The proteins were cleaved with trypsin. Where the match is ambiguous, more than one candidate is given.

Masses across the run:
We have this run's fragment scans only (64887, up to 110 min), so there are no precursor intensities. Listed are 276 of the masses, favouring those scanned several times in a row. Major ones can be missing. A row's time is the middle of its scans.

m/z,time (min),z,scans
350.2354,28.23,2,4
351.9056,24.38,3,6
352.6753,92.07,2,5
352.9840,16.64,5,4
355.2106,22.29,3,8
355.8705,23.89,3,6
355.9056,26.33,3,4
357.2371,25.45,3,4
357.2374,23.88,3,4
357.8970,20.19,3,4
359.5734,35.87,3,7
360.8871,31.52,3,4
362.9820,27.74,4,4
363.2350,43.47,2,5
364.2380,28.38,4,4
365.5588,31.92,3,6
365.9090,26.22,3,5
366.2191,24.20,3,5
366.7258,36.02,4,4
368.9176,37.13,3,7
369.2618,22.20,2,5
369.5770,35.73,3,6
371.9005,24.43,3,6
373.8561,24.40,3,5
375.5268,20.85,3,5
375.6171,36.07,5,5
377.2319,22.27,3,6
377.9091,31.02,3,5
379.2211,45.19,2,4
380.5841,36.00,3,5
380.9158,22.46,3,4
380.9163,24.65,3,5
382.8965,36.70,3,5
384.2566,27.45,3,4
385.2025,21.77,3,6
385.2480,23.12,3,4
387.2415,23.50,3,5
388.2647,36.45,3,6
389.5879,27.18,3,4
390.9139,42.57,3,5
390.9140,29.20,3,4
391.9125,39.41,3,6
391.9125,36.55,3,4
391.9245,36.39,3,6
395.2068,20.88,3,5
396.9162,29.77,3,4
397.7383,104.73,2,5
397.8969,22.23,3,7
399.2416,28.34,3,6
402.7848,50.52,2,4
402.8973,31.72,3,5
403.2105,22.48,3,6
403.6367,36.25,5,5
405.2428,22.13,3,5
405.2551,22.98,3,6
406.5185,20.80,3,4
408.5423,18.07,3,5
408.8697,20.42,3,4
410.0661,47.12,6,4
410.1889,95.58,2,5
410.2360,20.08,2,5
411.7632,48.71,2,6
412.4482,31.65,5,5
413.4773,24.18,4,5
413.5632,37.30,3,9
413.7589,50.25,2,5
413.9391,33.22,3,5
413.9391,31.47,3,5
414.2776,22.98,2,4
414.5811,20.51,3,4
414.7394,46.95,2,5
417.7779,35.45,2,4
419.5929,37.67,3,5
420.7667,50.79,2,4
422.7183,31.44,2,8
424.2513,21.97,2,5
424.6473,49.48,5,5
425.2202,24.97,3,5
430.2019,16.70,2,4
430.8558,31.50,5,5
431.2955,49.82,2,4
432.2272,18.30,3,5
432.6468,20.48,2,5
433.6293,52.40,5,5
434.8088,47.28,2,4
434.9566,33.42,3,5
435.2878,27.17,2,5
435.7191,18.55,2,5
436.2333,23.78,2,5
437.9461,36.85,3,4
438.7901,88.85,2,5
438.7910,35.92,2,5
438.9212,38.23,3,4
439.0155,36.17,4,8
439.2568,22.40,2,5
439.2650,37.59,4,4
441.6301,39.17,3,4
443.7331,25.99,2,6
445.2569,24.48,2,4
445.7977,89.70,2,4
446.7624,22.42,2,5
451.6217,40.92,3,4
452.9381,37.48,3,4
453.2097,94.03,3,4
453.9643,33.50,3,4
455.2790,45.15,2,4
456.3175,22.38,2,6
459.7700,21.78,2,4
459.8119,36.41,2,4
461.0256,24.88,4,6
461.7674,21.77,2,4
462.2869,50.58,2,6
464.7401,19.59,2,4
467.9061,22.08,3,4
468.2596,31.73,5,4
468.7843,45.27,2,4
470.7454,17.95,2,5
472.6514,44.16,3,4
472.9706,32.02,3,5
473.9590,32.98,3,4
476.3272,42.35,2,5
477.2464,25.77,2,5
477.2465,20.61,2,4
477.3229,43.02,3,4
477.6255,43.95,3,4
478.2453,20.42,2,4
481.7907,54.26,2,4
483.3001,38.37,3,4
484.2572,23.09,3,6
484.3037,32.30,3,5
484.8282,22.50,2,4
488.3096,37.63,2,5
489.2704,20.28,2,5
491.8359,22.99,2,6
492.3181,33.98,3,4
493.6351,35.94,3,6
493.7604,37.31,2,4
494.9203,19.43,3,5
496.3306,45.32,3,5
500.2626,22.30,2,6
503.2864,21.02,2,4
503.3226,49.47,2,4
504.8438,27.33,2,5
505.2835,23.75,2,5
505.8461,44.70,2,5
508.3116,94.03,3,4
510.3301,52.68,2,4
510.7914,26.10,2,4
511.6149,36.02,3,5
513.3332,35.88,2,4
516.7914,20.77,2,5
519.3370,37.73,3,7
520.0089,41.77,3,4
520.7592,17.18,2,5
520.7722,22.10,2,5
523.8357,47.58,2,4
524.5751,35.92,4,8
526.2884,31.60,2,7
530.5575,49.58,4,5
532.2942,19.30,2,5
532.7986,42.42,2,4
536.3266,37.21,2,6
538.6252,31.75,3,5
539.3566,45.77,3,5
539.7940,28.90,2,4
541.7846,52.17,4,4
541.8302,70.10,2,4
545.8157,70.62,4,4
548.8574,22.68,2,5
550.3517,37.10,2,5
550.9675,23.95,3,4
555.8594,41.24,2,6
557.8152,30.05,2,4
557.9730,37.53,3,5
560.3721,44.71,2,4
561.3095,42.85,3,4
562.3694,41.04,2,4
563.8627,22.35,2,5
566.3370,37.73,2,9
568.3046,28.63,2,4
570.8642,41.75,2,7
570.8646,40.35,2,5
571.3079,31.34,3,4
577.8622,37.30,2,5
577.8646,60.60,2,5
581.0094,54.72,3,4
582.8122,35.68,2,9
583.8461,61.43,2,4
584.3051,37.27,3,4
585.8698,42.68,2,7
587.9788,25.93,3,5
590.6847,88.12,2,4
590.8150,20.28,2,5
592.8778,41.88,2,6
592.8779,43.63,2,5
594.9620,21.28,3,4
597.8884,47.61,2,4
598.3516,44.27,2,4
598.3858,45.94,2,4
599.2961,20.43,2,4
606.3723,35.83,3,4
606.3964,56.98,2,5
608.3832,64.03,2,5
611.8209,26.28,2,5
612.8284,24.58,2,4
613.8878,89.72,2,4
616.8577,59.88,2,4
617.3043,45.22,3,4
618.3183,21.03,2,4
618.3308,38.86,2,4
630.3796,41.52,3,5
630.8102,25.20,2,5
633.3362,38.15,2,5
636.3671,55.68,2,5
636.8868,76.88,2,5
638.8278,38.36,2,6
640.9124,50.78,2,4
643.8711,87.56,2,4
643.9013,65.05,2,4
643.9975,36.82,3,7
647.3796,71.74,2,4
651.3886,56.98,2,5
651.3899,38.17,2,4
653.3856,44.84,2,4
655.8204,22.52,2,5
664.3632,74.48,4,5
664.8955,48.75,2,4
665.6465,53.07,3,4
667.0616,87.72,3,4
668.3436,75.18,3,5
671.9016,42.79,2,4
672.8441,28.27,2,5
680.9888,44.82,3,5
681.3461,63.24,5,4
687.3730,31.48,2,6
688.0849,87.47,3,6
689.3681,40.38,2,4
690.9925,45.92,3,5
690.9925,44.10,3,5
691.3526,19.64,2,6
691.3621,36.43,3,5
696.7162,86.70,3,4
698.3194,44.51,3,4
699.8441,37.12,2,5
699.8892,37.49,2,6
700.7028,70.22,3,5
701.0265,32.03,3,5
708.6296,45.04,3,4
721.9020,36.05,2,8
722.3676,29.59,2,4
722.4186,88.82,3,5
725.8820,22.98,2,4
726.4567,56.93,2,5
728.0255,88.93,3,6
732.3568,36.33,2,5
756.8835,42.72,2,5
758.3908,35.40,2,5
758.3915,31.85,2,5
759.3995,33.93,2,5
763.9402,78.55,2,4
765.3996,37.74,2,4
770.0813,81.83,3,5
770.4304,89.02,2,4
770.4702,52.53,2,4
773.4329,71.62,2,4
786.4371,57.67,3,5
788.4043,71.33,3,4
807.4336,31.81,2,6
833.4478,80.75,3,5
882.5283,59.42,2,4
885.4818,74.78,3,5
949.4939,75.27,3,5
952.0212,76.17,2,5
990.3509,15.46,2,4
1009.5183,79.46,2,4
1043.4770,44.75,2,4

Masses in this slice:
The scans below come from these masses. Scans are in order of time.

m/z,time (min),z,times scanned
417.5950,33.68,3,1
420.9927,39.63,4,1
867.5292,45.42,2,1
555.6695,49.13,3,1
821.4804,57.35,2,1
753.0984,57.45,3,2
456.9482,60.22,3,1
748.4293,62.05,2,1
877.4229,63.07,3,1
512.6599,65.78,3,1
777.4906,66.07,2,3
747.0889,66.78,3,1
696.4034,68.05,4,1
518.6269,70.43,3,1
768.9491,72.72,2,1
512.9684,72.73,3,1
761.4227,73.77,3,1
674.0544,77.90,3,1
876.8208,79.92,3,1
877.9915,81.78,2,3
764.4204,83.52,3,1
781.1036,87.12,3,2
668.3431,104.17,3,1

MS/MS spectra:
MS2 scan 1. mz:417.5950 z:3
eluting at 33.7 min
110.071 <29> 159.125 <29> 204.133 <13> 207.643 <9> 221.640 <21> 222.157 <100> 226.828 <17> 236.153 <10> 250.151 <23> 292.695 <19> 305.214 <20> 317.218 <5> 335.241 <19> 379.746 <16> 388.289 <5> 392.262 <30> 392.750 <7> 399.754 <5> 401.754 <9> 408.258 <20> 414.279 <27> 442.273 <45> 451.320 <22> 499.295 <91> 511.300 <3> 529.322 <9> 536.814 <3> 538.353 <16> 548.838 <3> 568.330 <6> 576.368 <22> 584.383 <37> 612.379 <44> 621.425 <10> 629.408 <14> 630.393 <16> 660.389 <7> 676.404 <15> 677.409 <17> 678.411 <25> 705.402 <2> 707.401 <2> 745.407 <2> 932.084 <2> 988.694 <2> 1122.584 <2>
Annotated peaks:
intact tag	305.214
y1	451.320
b4	499.295
y2	538.353
a5	584.383
b5	612.379
Proposed peptide: [+42.0106]-MVIILTSK[+304.2071]
Estimated confidence: 0.50

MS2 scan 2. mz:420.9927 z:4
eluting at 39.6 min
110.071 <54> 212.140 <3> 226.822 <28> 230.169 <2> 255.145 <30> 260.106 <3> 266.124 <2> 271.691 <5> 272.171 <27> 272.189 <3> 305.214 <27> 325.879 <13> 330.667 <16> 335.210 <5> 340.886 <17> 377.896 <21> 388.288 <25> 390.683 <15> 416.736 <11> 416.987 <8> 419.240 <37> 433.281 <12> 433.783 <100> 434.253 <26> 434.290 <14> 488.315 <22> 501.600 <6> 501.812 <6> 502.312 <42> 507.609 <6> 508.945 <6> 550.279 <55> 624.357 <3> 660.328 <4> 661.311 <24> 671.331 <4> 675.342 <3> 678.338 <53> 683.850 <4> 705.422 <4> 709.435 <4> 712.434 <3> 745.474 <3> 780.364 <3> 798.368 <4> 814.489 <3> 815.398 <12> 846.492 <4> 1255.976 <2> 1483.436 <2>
Annotated peaks:
immonium H	110.071
y2-NH3	255.145
internal-QM	260.106
internal-HQ	266.124
y2	272.171
intact tag	305.214
b3+++	335.210
b4+++	377.896
p-NH3++++	416.736
p-NH3++++ 13C	416.987
y3	419.240
b2++	433.783
b1	434.253
b3++	502.312
y4	550.279
y7++	624.357
y5-NH3	661.311
y5	678.338
y6-NH3	798.368
y6	815.398
Proposed peptide: [+304.2071]-EK[+304.2071]HQMFPR
Estimated confidence: 0.99

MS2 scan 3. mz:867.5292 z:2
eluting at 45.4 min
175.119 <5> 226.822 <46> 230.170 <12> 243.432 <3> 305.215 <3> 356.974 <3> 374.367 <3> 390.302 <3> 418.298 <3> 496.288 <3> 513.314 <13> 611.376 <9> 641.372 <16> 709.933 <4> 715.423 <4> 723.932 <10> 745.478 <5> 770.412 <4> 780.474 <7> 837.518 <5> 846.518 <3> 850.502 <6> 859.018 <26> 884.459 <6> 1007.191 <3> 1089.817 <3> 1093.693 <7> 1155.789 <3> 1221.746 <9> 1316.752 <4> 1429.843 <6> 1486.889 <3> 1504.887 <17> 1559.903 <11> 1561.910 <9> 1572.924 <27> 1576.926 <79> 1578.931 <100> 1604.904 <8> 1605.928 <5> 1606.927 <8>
Annotated peaks:
y1	175.119
intact tag	305.215
a1	390.302
b1	418.298
y4-NH3	496.288
y4	513.314
b5++	611.376
y5	641.372
b7-NH3++	715.423
b7++	723.932
y6	770.412
b8++	780.474
p-NH3++	859.018
y7	884.459
b4	1093.693
b5	1221.746
y8	1316.752
Proposed peptide: [+304.2071]-LK[+304.2071]NEQPQIR
Estimated confidence: 0.99

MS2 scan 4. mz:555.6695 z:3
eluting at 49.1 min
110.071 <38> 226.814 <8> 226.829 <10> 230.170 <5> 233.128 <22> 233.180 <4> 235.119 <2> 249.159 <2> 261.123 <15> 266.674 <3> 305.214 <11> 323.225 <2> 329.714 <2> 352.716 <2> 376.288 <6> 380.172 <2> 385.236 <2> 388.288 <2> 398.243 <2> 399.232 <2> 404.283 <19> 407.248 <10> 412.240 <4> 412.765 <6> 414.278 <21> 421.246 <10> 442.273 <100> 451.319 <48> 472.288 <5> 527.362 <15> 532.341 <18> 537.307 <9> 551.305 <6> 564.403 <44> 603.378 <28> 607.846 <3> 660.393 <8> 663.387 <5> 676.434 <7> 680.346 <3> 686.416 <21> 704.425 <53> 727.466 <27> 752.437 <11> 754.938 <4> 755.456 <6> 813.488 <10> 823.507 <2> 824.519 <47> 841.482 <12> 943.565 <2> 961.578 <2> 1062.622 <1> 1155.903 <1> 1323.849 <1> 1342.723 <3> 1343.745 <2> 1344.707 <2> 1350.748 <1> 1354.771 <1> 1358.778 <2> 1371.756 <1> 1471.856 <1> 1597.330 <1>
Annotated peaks:
immonium H	110.071
internal-PY-CO	233.128
internal-HP	235.119
internal-PY	261.123
intact tag	305.214
a1	376.288
b1	404.283
b5-H2O++	412.240
y4++	412.765
b5++	421.246
y1	451.319
b2	532.341
b7++	551.305
y2	564.403
b3	603.378
b8++	607.846
a4	676.434
b4-H2O	686.416
b4	704.425
y3	727.466
a5	813.488
y4	824.519
b5	841.482
y5	961.578
y6	1062.622
Proposed peptide: [+304.2071]-VQATHPYIK[+304.2071]
Estimated confidence: 0.99

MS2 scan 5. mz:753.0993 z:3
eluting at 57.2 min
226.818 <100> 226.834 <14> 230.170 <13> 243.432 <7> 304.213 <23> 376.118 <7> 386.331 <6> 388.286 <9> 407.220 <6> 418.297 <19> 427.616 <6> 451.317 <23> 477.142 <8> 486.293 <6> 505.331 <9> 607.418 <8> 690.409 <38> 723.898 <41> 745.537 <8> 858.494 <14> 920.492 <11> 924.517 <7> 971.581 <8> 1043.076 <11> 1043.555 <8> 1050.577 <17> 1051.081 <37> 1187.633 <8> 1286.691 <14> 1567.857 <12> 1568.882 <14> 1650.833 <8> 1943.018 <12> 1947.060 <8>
Annotated peaks:
y2++	304.213
b1	418.297
b2	505.331
y2	607.418
b4	690.409
b6	858.494
y14++	920.492
b7	971.581
y7	1187.633
y8	1286.691
y11	1567.857
Proposed peptide: [+304.2071]-ISGQPAIVTSYNDK[+304.2071]R
Estimated confidence: 0.99

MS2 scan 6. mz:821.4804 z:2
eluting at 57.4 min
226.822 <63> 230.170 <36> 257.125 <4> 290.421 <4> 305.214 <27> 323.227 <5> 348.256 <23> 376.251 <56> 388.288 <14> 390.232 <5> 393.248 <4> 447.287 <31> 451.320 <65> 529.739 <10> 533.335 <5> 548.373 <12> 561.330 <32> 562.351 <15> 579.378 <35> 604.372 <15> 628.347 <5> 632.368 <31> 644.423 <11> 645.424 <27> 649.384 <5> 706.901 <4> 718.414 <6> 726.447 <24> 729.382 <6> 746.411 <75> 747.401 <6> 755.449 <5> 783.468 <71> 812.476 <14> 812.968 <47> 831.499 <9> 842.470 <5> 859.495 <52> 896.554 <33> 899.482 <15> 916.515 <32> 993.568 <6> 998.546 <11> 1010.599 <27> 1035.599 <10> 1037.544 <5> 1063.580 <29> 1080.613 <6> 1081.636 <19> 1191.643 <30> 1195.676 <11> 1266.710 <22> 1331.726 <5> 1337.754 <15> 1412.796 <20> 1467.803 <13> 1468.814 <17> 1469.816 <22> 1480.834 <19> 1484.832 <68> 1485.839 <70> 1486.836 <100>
Annotated peaks:
internal-ANA	257.125
intact tag	305.214
a1	348.256
b1	376.251
b2	447.287
y1	451.320
a3	533.335
b3	561.330
y2-NH3	562.351
y2	579.378
a4	604.372
b4	632.368
a5	718.414
y3	726.447
b5-NH3	729.382
b5	746.411
y4	783.468
p-H2O++	812.476
p-NH3++	812.968
a6	831.499
b6-NH3	842.470
b6	859.495
y5	896.554
b7-NH3	899.482
b7	916.515
y6-NH3	993.568
y6	1010.599
b8	1063.580
y7	1081.636
b9	1191.643
y8	1195.676
y9	1266.710
Proposed peptide: [+304.2071]-AANANLGFQK[+304.2071]
Estimated confidence: 0.99

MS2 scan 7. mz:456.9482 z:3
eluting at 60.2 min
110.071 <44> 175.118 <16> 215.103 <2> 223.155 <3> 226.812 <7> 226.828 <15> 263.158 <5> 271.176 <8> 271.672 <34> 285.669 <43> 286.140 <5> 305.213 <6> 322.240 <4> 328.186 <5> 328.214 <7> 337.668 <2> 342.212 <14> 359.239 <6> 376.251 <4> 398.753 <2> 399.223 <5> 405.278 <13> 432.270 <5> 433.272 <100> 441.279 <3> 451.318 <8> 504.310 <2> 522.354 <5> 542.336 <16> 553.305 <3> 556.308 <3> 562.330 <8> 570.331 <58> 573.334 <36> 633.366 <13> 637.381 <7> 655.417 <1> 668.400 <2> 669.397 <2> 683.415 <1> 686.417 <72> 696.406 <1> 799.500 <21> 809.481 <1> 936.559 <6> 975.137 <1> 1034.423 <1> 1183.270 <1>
Annotated peaks:
immonium H	110.071
y1	175.118
internal-DV	215.103
y2-NH3	271.176
b2++	285.669
internal-DVA	286.140
intact tag	305.213
internal-LDV	328.186
b3++	342.212
y3	359.239
b4++	398.753
internal-LDVA	399.223
a1	405.278
b1	433.272
y4-NH3	441.279
a2	542.336
b2-NH3	553.305
y5-NH3	556.308
b2	570.331
y5	573.334
a3	655.417
y6-NH3	669.397
b3	683.415
y6	686.417
y7	799.500
y8	936.559
Proposed peptide: [+304.2071]-QHILDVALR
Estimated confidence: 0.99

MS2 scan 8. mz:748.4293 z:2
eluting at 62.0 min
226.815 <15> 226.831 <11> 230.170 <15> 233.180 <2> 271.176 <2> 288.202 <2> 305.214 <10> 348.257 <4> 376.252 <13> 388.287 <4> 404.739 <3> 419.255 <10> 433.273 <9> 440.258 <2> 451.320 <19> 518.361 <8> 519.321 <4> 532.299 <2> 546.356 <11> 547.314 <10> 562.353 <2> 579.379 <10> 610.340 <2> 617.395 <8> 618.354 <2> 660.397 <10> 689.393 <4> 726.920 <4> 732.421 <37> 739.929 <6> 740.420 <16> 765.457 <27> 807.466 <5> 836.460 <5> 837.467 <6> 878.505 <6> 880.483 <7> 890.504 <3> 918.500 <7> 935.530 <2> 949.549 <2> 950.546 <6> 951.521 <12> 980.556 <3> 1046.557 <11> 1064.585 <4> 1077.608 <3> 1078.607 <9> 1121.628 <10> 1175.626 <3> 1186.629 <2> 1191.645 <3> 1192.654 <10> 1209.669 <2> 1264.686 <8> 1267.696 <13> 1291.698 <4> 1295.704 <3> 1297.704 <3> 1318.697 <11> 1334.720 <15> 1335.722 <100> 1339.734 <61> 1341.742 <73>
Annotated peaks:
y2-NH3	271.176
y2	288.202
intact tag	305.214
b1	419.255
a2	519.321
b2	547.314
y5	618.354
b3	660.397
y6	689.393
b4	807.466
y7	836.460
b5	878.505
y8	949.549
y9	1077.608
Proposed peptide: [+304.2071]-NQLFATTQIR
Estimated confidence: 0.90

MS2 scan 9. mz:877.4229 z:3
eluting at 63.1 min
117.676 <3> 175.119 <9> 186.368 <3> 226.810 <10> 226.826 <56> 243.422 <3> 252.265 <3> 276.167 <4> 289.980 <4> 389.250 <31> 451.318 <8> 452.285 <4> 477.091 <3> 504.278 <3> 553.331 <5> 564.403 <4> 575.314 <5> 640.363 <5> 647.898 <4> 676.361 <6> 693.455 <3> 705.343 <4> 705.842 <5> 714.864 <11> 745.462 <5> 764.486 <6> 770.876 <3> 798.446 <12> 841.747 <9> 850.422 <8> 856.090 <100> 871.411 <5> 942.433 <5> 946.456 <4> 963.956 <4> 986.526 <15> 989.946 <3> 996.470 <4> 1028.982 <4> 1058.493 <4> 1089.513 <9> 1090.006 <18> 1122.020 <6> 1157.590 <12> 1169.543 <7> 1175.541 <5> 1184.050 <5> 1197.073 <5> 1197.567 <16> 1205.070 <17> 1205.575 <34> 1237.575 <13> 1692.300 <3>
Annotated peaks:
y1	175.119
y2	276.167
y3	389.250
b1	452.285
y4	504.278
b2	553.331
y5	575.314
b3	640.363
y6	676.361
y13++	714.864
p-CH4SO+++	856.090
y9	986.526
y11	1157.590
b19-NH3++	1169.543
Proposed peptide: [+304.2071]-FTSWM[+15.9949]GGDRDGNPNVTADITR
Estimated confidence: 0.99

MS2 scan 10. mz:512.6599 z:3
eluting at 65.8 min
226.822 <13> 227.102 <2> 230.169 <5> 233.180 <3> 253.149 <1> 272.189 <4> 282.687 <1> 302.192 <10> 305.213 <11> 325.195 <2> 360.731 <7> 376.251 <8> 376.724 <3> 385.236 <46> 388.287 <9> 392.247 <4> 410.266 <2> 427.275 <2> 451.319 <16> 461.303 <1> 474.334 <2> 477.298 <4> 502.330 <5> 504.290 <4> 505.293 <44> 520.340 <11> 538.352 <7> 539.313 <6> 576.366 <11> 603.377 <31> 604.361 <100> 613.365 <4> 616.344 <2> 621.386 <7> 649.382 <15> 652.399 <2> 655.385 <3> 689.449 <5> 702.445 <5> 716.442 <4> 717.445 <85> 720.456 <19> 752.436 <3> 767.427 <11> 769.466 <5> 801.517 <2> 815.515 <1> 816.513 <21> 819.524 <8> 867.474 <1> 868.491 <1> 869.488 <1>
Annotated peaks:
y3-H2O++	302.192
intact tag	305.213
y4++	360.731
b1	376.251
y5++	410.266
y1	451.319
a2	477.298
b2	505.293
y2-H2O	520.340
y2	538.352
a3	576.366
y3-H2O	603.377
b3	604.361
y3	621.386
a4	689.449
y4-H2O	702.445
b4	717.445
y4	720.456
y5-H2O	801.517
b5	816.513
y5	819.524
Proposed peptide: [+304.2071]-AEVLVVT[-18.0106]SK[+304.2071]
Estimated confidence: 0.50
Other contenders: [+304.2071]-AEVLVVTS[-18.0106]K[+304.2071] (confidence 0.40)

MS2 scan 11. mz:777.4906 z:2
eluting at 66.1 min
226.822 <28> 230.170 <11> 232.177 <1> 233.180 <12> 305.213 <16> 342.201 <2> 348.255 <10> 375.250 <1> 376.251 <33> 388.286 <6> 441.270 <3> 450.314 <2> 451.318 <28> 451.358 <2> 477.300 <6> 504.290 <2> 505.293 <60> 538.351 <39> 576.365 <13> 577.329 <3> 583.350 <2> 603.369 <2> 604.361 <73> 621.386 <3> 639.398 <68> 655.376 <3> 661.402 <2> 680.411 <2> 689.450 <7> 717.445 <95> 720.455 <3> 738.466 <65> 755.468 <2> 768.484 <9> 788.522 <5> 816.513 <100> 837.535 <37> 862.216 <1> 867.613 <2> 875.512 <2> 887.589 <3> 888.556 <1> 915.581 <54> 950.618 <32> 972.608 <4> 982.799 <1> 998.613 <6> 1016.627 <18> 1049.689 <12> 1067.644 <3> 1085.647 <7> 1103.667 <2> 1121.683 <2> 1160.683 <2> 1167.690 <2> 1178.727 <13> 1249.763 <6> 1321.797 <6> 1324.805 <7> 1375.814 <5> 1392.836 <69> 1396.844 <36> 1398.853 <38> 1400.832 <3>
Annotated peaks:
intact tag	305.213
internal-EVL	342.201
a1	348.255
b1	376.251
internal-EVLV	441.270
y1	451.318
a2	477.300
b2	505.293
y2	538.351
a3	576.365
b3	604.361
y3-H2O	621.386
y3	639.398
a4	689.450
b4	717.445
y4-H2O	720.455
y4	738.466
p-H2O++	768.484
a5	788.522
b5	816.513
y5	837.535
a6	887.589
b6	915.581
y6	950.618
b7-H2O	998.613
b7	1016.627
y7	1049.689
b8-H2O	1085.647
b8	1103.667
y8	1178.727
Proposed peptide: [+304.2071]-AEVLVVTSK[+304.2071]
Estimated confidence: 0.99

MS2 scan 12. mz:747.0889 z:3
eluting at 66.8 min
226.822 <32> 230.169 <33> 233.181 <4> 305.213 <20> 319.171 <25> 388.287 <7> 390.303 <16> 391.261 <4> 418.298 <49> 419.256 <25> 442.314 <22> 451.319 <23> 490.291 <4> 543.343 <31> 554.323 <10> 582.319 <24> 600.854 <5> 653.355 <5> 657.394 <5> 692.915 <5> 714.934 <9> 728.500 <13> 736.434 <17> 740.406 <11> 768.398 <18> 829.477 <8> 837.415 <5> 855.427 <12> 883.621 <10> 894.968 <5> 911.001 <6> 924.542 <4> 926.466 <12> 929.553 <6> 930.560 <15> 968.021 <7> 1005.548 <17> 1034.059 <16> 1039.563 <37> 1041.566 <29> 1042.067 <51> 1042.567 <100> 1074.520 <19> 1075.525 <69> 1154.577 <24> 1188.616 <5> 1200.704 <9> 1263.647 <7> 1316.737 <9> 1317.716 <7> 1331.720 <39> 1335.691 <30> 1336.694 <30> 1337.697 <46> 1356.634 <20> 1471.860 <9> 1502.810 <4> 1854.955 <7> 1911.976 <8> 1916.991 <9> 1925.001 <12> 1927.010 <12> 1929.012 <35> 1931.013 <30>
Annotated peaks:
intact tag	305.213
a1	391.261
b1	419.256
y2++	442.314
y1	451.319
y4++	543.343
a2	554.323
b2	582.319
y5++	600.854
y6++	657.394
y7++	692.915
y8++	736.434
a3	740.406
b3	768.398
y9++	829.477
b4-H2O	837.415
b4	855.427
y2	883.621
b10++	894.968
y10++	911.001
b5	926.466
b6	1039.563
b7	1154.577
y5	1200.704
b9	1356.634
y8	1471.860
Proposed peptide: [+304.2071]-NYWSALDSDK[+304.2071]K[+304.2071]
Estimated confidence: 0.99

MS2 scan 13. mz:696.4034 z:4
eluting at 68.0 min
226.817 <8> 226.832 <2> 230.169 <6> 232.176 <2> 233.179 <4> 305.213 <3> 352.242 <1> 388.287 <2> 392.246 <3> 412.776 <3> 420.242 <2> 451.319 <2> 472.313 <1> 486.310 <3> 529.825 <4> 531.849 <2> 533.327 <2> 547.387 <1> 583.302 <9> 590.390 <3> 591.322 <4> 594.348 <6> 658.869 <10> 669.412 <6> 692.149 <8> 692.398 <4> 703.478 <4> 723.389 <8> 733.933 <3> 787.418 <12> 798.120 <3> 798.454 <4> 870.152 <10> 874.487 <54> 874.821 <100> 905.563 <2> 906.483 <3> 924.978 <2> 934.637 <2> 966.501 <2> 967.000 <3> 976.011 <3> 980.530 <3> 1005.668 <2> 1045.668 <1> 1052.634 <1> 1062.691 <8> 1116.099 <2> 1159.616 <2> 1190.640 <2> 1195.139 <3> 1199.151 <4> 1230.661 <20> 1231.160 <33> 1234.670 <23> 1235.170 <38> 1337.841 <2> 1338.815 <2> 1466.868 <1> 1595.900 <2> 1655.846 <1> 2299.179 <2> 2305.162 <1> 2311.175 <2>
Annotated peaks:
intact tag	305.213
y3-NH3++	352.242
b1	392.246
b2++	412.776
b3++	486.310
b4++	529.825
y7++	531.849
y2-NH3	590.390
b5++	594.348
b6++	658.869
y9++	669.412
p-NH3++++	692.149
p-NH3++++ 13C	692.398
y3-NH3	703.478
b7++	723.389
y10++	733.933
b8++	787.418
y11++	798.454
y13++	906.483
b11++	924.978
y5	934.637
b12-H2O++	966.501
b12-NH3++	967.000
y6	1005.668
y7-NH3	1045.668
y7	1062.691
y10	1466.868
y11	1595.900
Proposed peptide: [+304.2071]-SK[+304.2071]FSEEEQFGATIIK[+304.2071]R
Estimated confidence: 0.99

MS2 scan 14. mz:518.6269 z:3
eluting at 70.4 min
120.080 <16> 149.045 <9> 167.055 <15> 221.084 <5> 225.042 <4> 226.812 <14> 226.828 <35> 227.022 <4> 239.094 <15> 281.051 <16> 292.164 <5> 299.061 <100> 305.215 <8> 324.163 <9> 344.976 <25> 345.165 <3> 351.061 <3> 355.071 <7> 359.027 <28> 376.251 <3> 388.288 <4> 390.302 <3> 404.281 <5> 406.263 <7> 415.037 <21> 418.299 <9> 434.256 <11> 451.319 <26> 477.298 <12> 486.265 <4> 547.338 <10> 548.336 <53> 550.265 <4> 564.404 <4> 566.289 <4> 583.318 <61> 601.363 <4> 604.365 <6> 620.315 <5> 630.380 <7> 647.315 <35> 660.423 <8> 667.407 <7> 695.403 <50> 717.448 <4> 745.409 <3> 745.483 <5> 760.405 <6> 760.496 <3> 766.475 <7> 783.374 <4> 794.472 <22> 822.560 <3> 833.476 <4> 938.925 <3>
Annotated peaks:
immonium F	120.080
y5-CH4SO++	292.164
intact tag	305.215
y5++	324.163
b1	406.263
b2	477.298
y4-CH4SO	486.265
b3	548.336
y4	550.265
y10-NH3++	566.289
y5-CH4SO	583.318
y5	647.315
a4	667.407
b4	695.403
y6	760.405
a5	766.475
b5	794.472
Proposed peptide: [+304.2071]-TAAFVIPVM[+15.9949]ER
Estimated confidence: 0.99

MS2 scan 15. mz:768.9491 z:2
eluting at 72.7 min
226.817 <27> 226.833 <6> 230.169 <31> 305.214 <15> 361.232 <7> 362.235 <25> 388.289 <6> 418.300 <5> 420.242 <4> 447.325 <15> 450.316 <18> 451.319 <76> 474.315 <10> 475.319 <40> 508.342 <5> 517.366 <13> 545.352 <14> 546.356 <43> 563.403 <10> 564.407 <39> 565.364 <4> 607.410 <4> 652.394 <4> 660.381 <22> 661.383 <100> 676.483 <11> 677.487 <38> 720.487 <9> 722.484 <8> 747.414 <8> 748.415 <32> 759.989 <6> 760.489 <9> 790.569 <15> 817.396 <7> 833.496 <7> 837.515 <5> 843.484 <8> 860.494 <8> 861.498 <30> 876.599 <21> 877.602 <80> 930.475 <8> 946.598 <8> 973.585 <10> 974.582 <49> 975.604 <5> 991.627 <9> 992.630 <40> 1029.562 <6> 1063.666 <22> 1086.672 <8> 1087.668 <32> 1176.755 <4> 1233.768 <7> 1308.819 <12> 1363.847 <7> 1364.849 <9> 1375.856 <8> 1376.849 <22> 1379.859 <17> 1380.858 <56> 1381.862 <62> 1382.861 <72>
Annotated peaks:
intact tag	305.214
b1	420.242
y1	451.319
y2	508.342
y3	607.410
y4	720.487
b4	817.396
b5	930.475
b6	1029.562
Proposed peptide: [+304.2071]-DSYFLVGK[+304.2071]
Estimated confidence: 0.90

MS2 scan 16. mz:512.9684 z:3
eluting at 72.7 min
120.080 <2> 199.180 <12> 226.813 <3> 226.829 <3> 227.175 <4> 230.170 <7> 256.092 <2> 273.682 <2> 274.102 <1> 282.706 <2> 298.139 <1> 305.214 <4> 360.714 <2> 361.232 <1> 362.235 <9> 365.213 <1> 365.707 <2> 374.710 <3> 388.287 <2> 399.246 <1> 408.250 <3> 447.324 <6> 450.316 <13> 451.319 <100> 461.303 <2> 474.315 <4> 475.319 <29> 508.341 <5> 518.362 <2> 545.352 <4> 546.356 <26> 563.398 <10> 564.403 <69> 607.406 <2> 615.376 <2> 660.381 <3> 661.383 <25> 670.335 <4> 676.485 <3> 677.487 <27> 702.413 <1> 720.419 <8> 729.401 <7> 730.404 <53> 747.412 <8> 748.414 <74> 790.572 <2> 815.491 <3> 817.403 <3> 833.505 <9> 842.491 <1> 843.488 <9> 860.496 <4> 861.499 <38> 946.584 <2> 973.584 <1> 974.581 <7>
Same neutral mass as scan 15, in a different charge state and at about the same time. Recurring here: that scan's b4, y1, y2 and y3.
Annotated peaks:
immonium F	120.080
intact tag	305.214
y1	451.319
y2	508.341
y3	607.406
b3	670.335
b4	817.403
Proposed peptide: [+304.2071]-DSYFLVGK[+304.2071]
Estimated confidence: 0.95

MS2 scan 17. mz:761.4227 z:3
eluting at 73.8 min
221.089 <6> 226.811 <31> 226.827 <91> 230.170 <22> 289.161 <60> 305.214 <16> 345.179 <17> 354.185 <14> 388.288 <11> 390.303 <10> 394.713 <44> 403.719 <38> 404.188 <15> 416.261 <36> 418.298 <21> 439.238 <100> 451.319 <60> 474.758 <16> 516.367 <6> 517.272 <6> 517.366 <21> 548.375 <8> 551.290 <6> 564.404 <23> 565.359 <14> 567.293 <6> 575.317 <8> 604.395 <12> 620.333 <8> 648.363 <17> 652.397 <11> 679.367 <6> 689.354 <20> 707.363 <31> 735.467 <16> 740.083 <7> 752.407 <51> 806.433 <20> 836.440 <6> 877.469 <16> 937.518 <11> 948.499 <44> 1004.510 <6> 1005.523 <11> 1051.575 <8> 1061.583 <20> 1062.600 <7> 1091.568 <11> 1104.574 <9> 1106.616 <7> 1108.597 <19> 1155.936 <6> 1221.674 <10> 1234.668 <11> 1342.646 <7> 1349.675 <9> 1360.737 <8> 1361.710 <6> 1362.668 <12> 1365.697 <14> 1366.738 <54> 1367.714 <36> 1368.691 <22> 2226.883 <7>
Annotated peaks:
intact tag	305.214
y1	451.319
y2	564.404
b4	620.333
a5	679.367
b5-H2O	689.354
b5	707.363
y4	735.467
b6	806.433
b7	877.469
y6	937.518
b8	948.499
y7	1051.575
b9	1061.583
y8-NH3	1091.568
y8	1108.597
y9	1221.674
Proposed peptide: [+304.2071]-GSGNSVAALLGNSN[+0.9840]GNLK[+304.2071]
Estimated confidence: 0.95

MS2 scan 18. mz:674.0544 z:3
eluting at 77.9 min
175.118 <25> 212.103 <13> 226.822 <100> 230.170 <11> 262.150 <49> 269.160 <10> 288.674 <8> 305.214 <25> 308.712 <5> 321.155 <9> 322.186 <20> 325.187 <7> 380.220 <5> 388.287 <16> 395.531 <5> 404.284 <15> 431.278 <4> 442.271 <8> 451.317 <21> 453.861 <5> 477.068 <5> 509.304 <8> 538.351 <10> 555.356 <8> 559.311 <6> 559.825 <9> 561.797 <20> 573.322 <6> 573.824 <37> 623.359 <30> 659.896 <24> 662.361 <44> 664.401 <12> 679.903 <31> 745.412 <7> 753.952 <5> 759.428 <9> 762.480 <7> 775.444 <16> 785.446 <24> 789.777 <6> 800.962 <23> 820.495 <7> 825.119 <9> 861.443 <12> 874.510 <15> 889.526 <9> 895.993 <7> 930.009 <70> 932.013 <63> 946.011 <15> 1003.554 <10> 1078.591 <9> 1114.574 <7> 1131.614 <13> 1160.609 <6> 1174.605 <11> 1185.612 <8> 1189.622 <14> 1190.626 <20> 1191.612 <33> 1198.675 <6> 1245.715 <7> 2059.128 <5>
Annotated peaks:
y1	175.118
b2++	288.674
intact tag	305.214
y2-NH3	321.155
internal-IPN	325.187
b4-NH3++	380.220
b6++	509.304
b2-NH3	559.311
b7++	573.824
b8++	623.359
y5	662.361
b9++	679.903
b4-NH3	759.428
y6	775.444
b11++	785.446
y13++	800.962
y7	874.510
y8	1003.554
y9	1131.614
b8	1245.715
Proposed peptide: [+304.2071]-DRISIQEVIPNIYR
Estimated confidence: 0.99

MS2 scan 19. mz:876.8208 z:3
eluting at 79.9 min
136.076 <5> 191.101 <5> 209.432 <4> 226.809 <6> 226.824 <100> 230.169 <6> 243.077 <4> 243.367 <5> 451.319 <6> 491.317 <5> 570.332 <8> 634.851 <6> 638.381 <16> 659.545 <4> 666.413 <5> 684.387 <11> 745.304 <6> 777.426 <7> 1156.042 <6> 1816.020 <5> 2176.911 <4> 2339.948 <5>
Annotated peaks:
immonium Y	136.076
y1	451.319
b5++	570.332
b6++	634.851
y3	666.413
b7++	684.387
b8++	777.426
Proposed peptide: [+304.2071]-TK[+304.2071]EGDEVWVYFSQK[+304.2071]
Estimated confidence: 0.90

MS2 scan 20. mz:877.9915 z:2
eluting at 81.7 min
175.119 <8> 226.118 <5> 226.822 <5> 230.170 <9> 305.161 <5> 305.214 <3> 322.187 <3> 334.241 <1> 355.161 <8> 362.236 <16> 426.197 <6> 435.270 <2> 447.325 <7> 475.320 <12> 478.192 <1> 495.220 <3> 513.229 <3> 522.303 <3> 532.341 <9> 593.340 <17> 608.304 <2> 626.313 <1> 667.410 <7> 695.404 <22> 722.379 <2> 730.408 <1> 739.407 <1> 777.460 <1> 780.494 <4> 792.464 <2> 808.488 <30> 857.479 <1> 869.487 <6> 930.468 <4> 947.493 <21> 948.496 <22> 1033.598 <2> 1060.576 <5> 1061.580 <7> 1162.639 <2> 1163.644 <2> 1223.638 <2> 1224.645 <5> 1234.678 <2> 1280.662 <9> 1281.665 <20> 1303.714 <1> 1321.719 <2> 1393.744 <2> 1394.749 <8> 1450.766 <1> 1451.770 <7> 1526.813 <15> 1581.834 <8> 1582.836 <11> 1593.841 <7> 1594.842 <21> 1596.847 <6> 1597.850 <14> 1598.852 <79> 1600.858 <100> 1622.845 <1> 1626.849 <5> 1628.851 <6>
Annotated peaks:
y1	175.119
y2-NH3	305.161
intact tag	305.214
y2	322.187
a1	334.241
internal-PQE	355.161
b1	362.236
internal-PQEA	426.197
y3	435.270
a2	447.325
b2	475.320
internal-PQEAS	513.229
y4	522.303
b3	532.341
y5	593.340
internal-PQEASI	626.313
a4	667.410
b4	695.404
y6	722.379
a5	780.494
b5	808.488
y8-NH3	930.468
y8	947.493
y8 13C	948.496
b7	1033.598
y9	1060.576
b8	1162.639
b8 13C	1163.644
y10	1223.638
y11	1280.662
y12	1393.744
Proposed peptide: [+304.2071]-GIGYLPQEASIFR
Estimated confidence: 0.99

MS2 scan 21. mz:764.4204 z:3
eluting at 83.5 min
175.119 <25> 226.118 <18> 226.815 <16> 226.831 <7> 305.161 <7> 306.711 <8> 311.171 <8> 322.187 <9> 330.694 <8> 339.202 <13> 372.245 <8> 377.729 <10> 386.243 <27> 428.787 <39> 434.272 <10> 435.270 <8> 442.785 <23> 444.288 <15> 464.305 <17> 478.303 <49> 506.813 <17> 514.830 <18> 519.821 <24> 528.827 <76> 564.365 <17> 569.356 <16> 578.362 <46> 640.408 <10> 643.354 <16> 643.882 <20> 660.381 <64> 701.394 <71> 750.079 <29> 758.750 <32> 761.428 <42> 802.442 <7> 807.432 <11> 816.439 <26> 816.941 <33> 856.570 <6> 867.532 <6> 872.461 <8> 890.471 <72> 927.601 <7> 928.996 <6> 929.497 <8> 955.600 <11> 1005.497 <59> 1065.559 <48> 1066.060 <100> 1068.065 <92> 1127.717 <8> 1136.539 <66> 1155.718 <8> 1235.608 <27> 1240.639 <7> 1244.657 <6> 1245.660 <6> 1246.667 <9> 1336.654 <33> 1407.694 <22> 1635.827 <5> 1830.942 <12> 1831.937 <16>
Annotated peaks:
y1	175.119
internal-PQ	226.118
y2-NH3	305.161
internal-PVN	311.171
y2	322.187
y5++	330.694
internal-PQL	339.202
b4-NH3++	377.729
b4++	386.243
b5-NH3++	434.272
y3	435.270
b5++	442.785
b6++	478.303
b7-H2O++	519.821
b7++	528.827
b8-H2O++	569.356
b8++	578.362
b3-NH3	640.408
y5-NH3	643.354
b9++	643.882
y5	660.381
b10++	701.394
p-NH3+++	758.750
y6	761.428
b12-H2O++	807.432
b12++	816.439
b12++ 13C	816.941
b5-NH3	867.532
y7-H2O	872.461
y7	890.471
a6	927.601
b14++	928.996
b14++ 13C	929.497
b6	955.600
y8	1005.497
a8	1127.717
y9	1136.539
b8	1155.718
y10	1235.608
y11	1336.654
y12	1407.694
y16	1830.942
y16 13C	1831.937
Proposed peptide: [+304.2071]-RPVNIATVMDETPQLFR
Estimated confidence: 0.99

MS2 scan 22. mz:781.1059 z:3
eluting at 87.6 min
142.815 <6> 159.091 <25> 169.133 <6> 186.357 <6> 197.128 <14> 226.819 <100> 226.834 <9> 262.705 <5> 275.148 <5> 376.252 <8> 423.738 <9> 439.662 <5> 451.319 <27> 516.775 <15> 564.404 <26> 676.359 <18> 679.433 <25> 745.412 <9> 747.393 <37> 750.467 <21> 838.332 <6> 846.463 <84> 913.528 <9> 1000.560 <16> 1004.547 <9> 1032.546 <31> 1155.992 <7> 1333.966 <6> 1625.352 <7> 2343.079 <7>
Annotated peaks:
immonium W	159.091
internal-PV-CO	169.133
internal-PV	197.128
b1	376.252
y1	451.319
y2	564.404
b4	676.359
y3	679.433
b5	747.393
y4	750.467
b6	846.463
y5	913.528
y6	1000.560
a7	1004.547
b7	1032.546
Proposed peptide: [+304.2071]-AQGDAVWPVLSYADIK[+304.2071]
Estimated confidence: 0.99

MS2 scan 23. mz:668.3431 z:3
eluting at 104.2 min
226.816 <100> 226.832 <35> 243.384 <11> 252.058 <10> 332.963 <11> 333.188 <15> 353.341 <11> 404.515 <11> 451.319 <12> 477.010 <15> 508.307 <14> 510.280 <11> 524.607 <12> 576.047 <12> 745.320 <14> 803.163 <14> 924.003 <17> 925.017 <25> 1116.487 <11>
Annotated peaks: nothing assigned
Proposed peptide: unknown

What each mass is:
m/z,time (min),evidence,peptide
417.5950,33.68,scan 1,[+42.0106]-MVIILTSK[+304.2071] (only a guess)
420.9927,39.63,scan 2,[+304.2071]-EK[+304.2071]HQMFPR
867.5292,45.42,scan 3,[+304.2071]-LK[+304.2071]NEQPQIR
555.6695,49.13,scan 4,[+304.2071]-VQATHPYIK[+304.2071]
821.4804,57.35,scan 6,[+304.2071]-AANANLGFQK[+304.2071]
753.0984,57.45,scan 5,[+304.2071]-ISGQPAIVTSYNDK[+304.2071]R
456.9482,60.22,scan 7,[+304.2071]-QHILDVALR
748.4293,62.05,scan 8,[+304.2071]-NQLFATTQIR
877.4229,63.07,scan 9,[+304.2071]-FTSWM[+15.9949]GGDRDGNPNVTADITR
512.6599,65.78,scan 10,[+304.2071]-AEVLVVT[-18.0106]SK[+304.2071] (site uncertain)
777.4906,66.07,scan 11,[+304.2071]-AEVLVVTSK[+304.2071]
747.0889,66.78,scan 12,[+304.2071]-NYWSALDSDK[+304.2071]K[+304.2071]
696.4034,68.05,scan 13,[+304.2071]-SK[+304.2071]FSEEEQFGATIIK[+304.2071]R
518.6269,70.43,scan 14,[+304.2071]-TAAFVIPVM[+15.9949]ER
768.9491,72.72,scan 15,[+304.2071]-DSYFLVGK[+304.2071]
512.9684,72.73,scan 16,[+304.2071]-DSYFLVGK[+304.2071]
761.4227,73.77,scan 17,[+304.2071]-GSGNSVAALLGNSN[+0.9840]GNLK[+304.2071]
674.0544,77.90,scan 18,[+304.2071]-DRISIQEVIPNIYR
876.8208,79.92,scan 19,[+304.2071]-TK[+304.2071]EGDEVWVYFSQK[+304.2071]
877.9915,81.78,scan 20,[+304.2071]-GIGYLPQEASIFR
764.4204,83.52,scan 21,[+304.2071]-RPVNIATVMDETPQLFR
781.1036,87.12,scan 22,[+304.2071]-AQGDAVWPVLSYADIK[+304.2071]
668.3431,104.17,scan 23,no label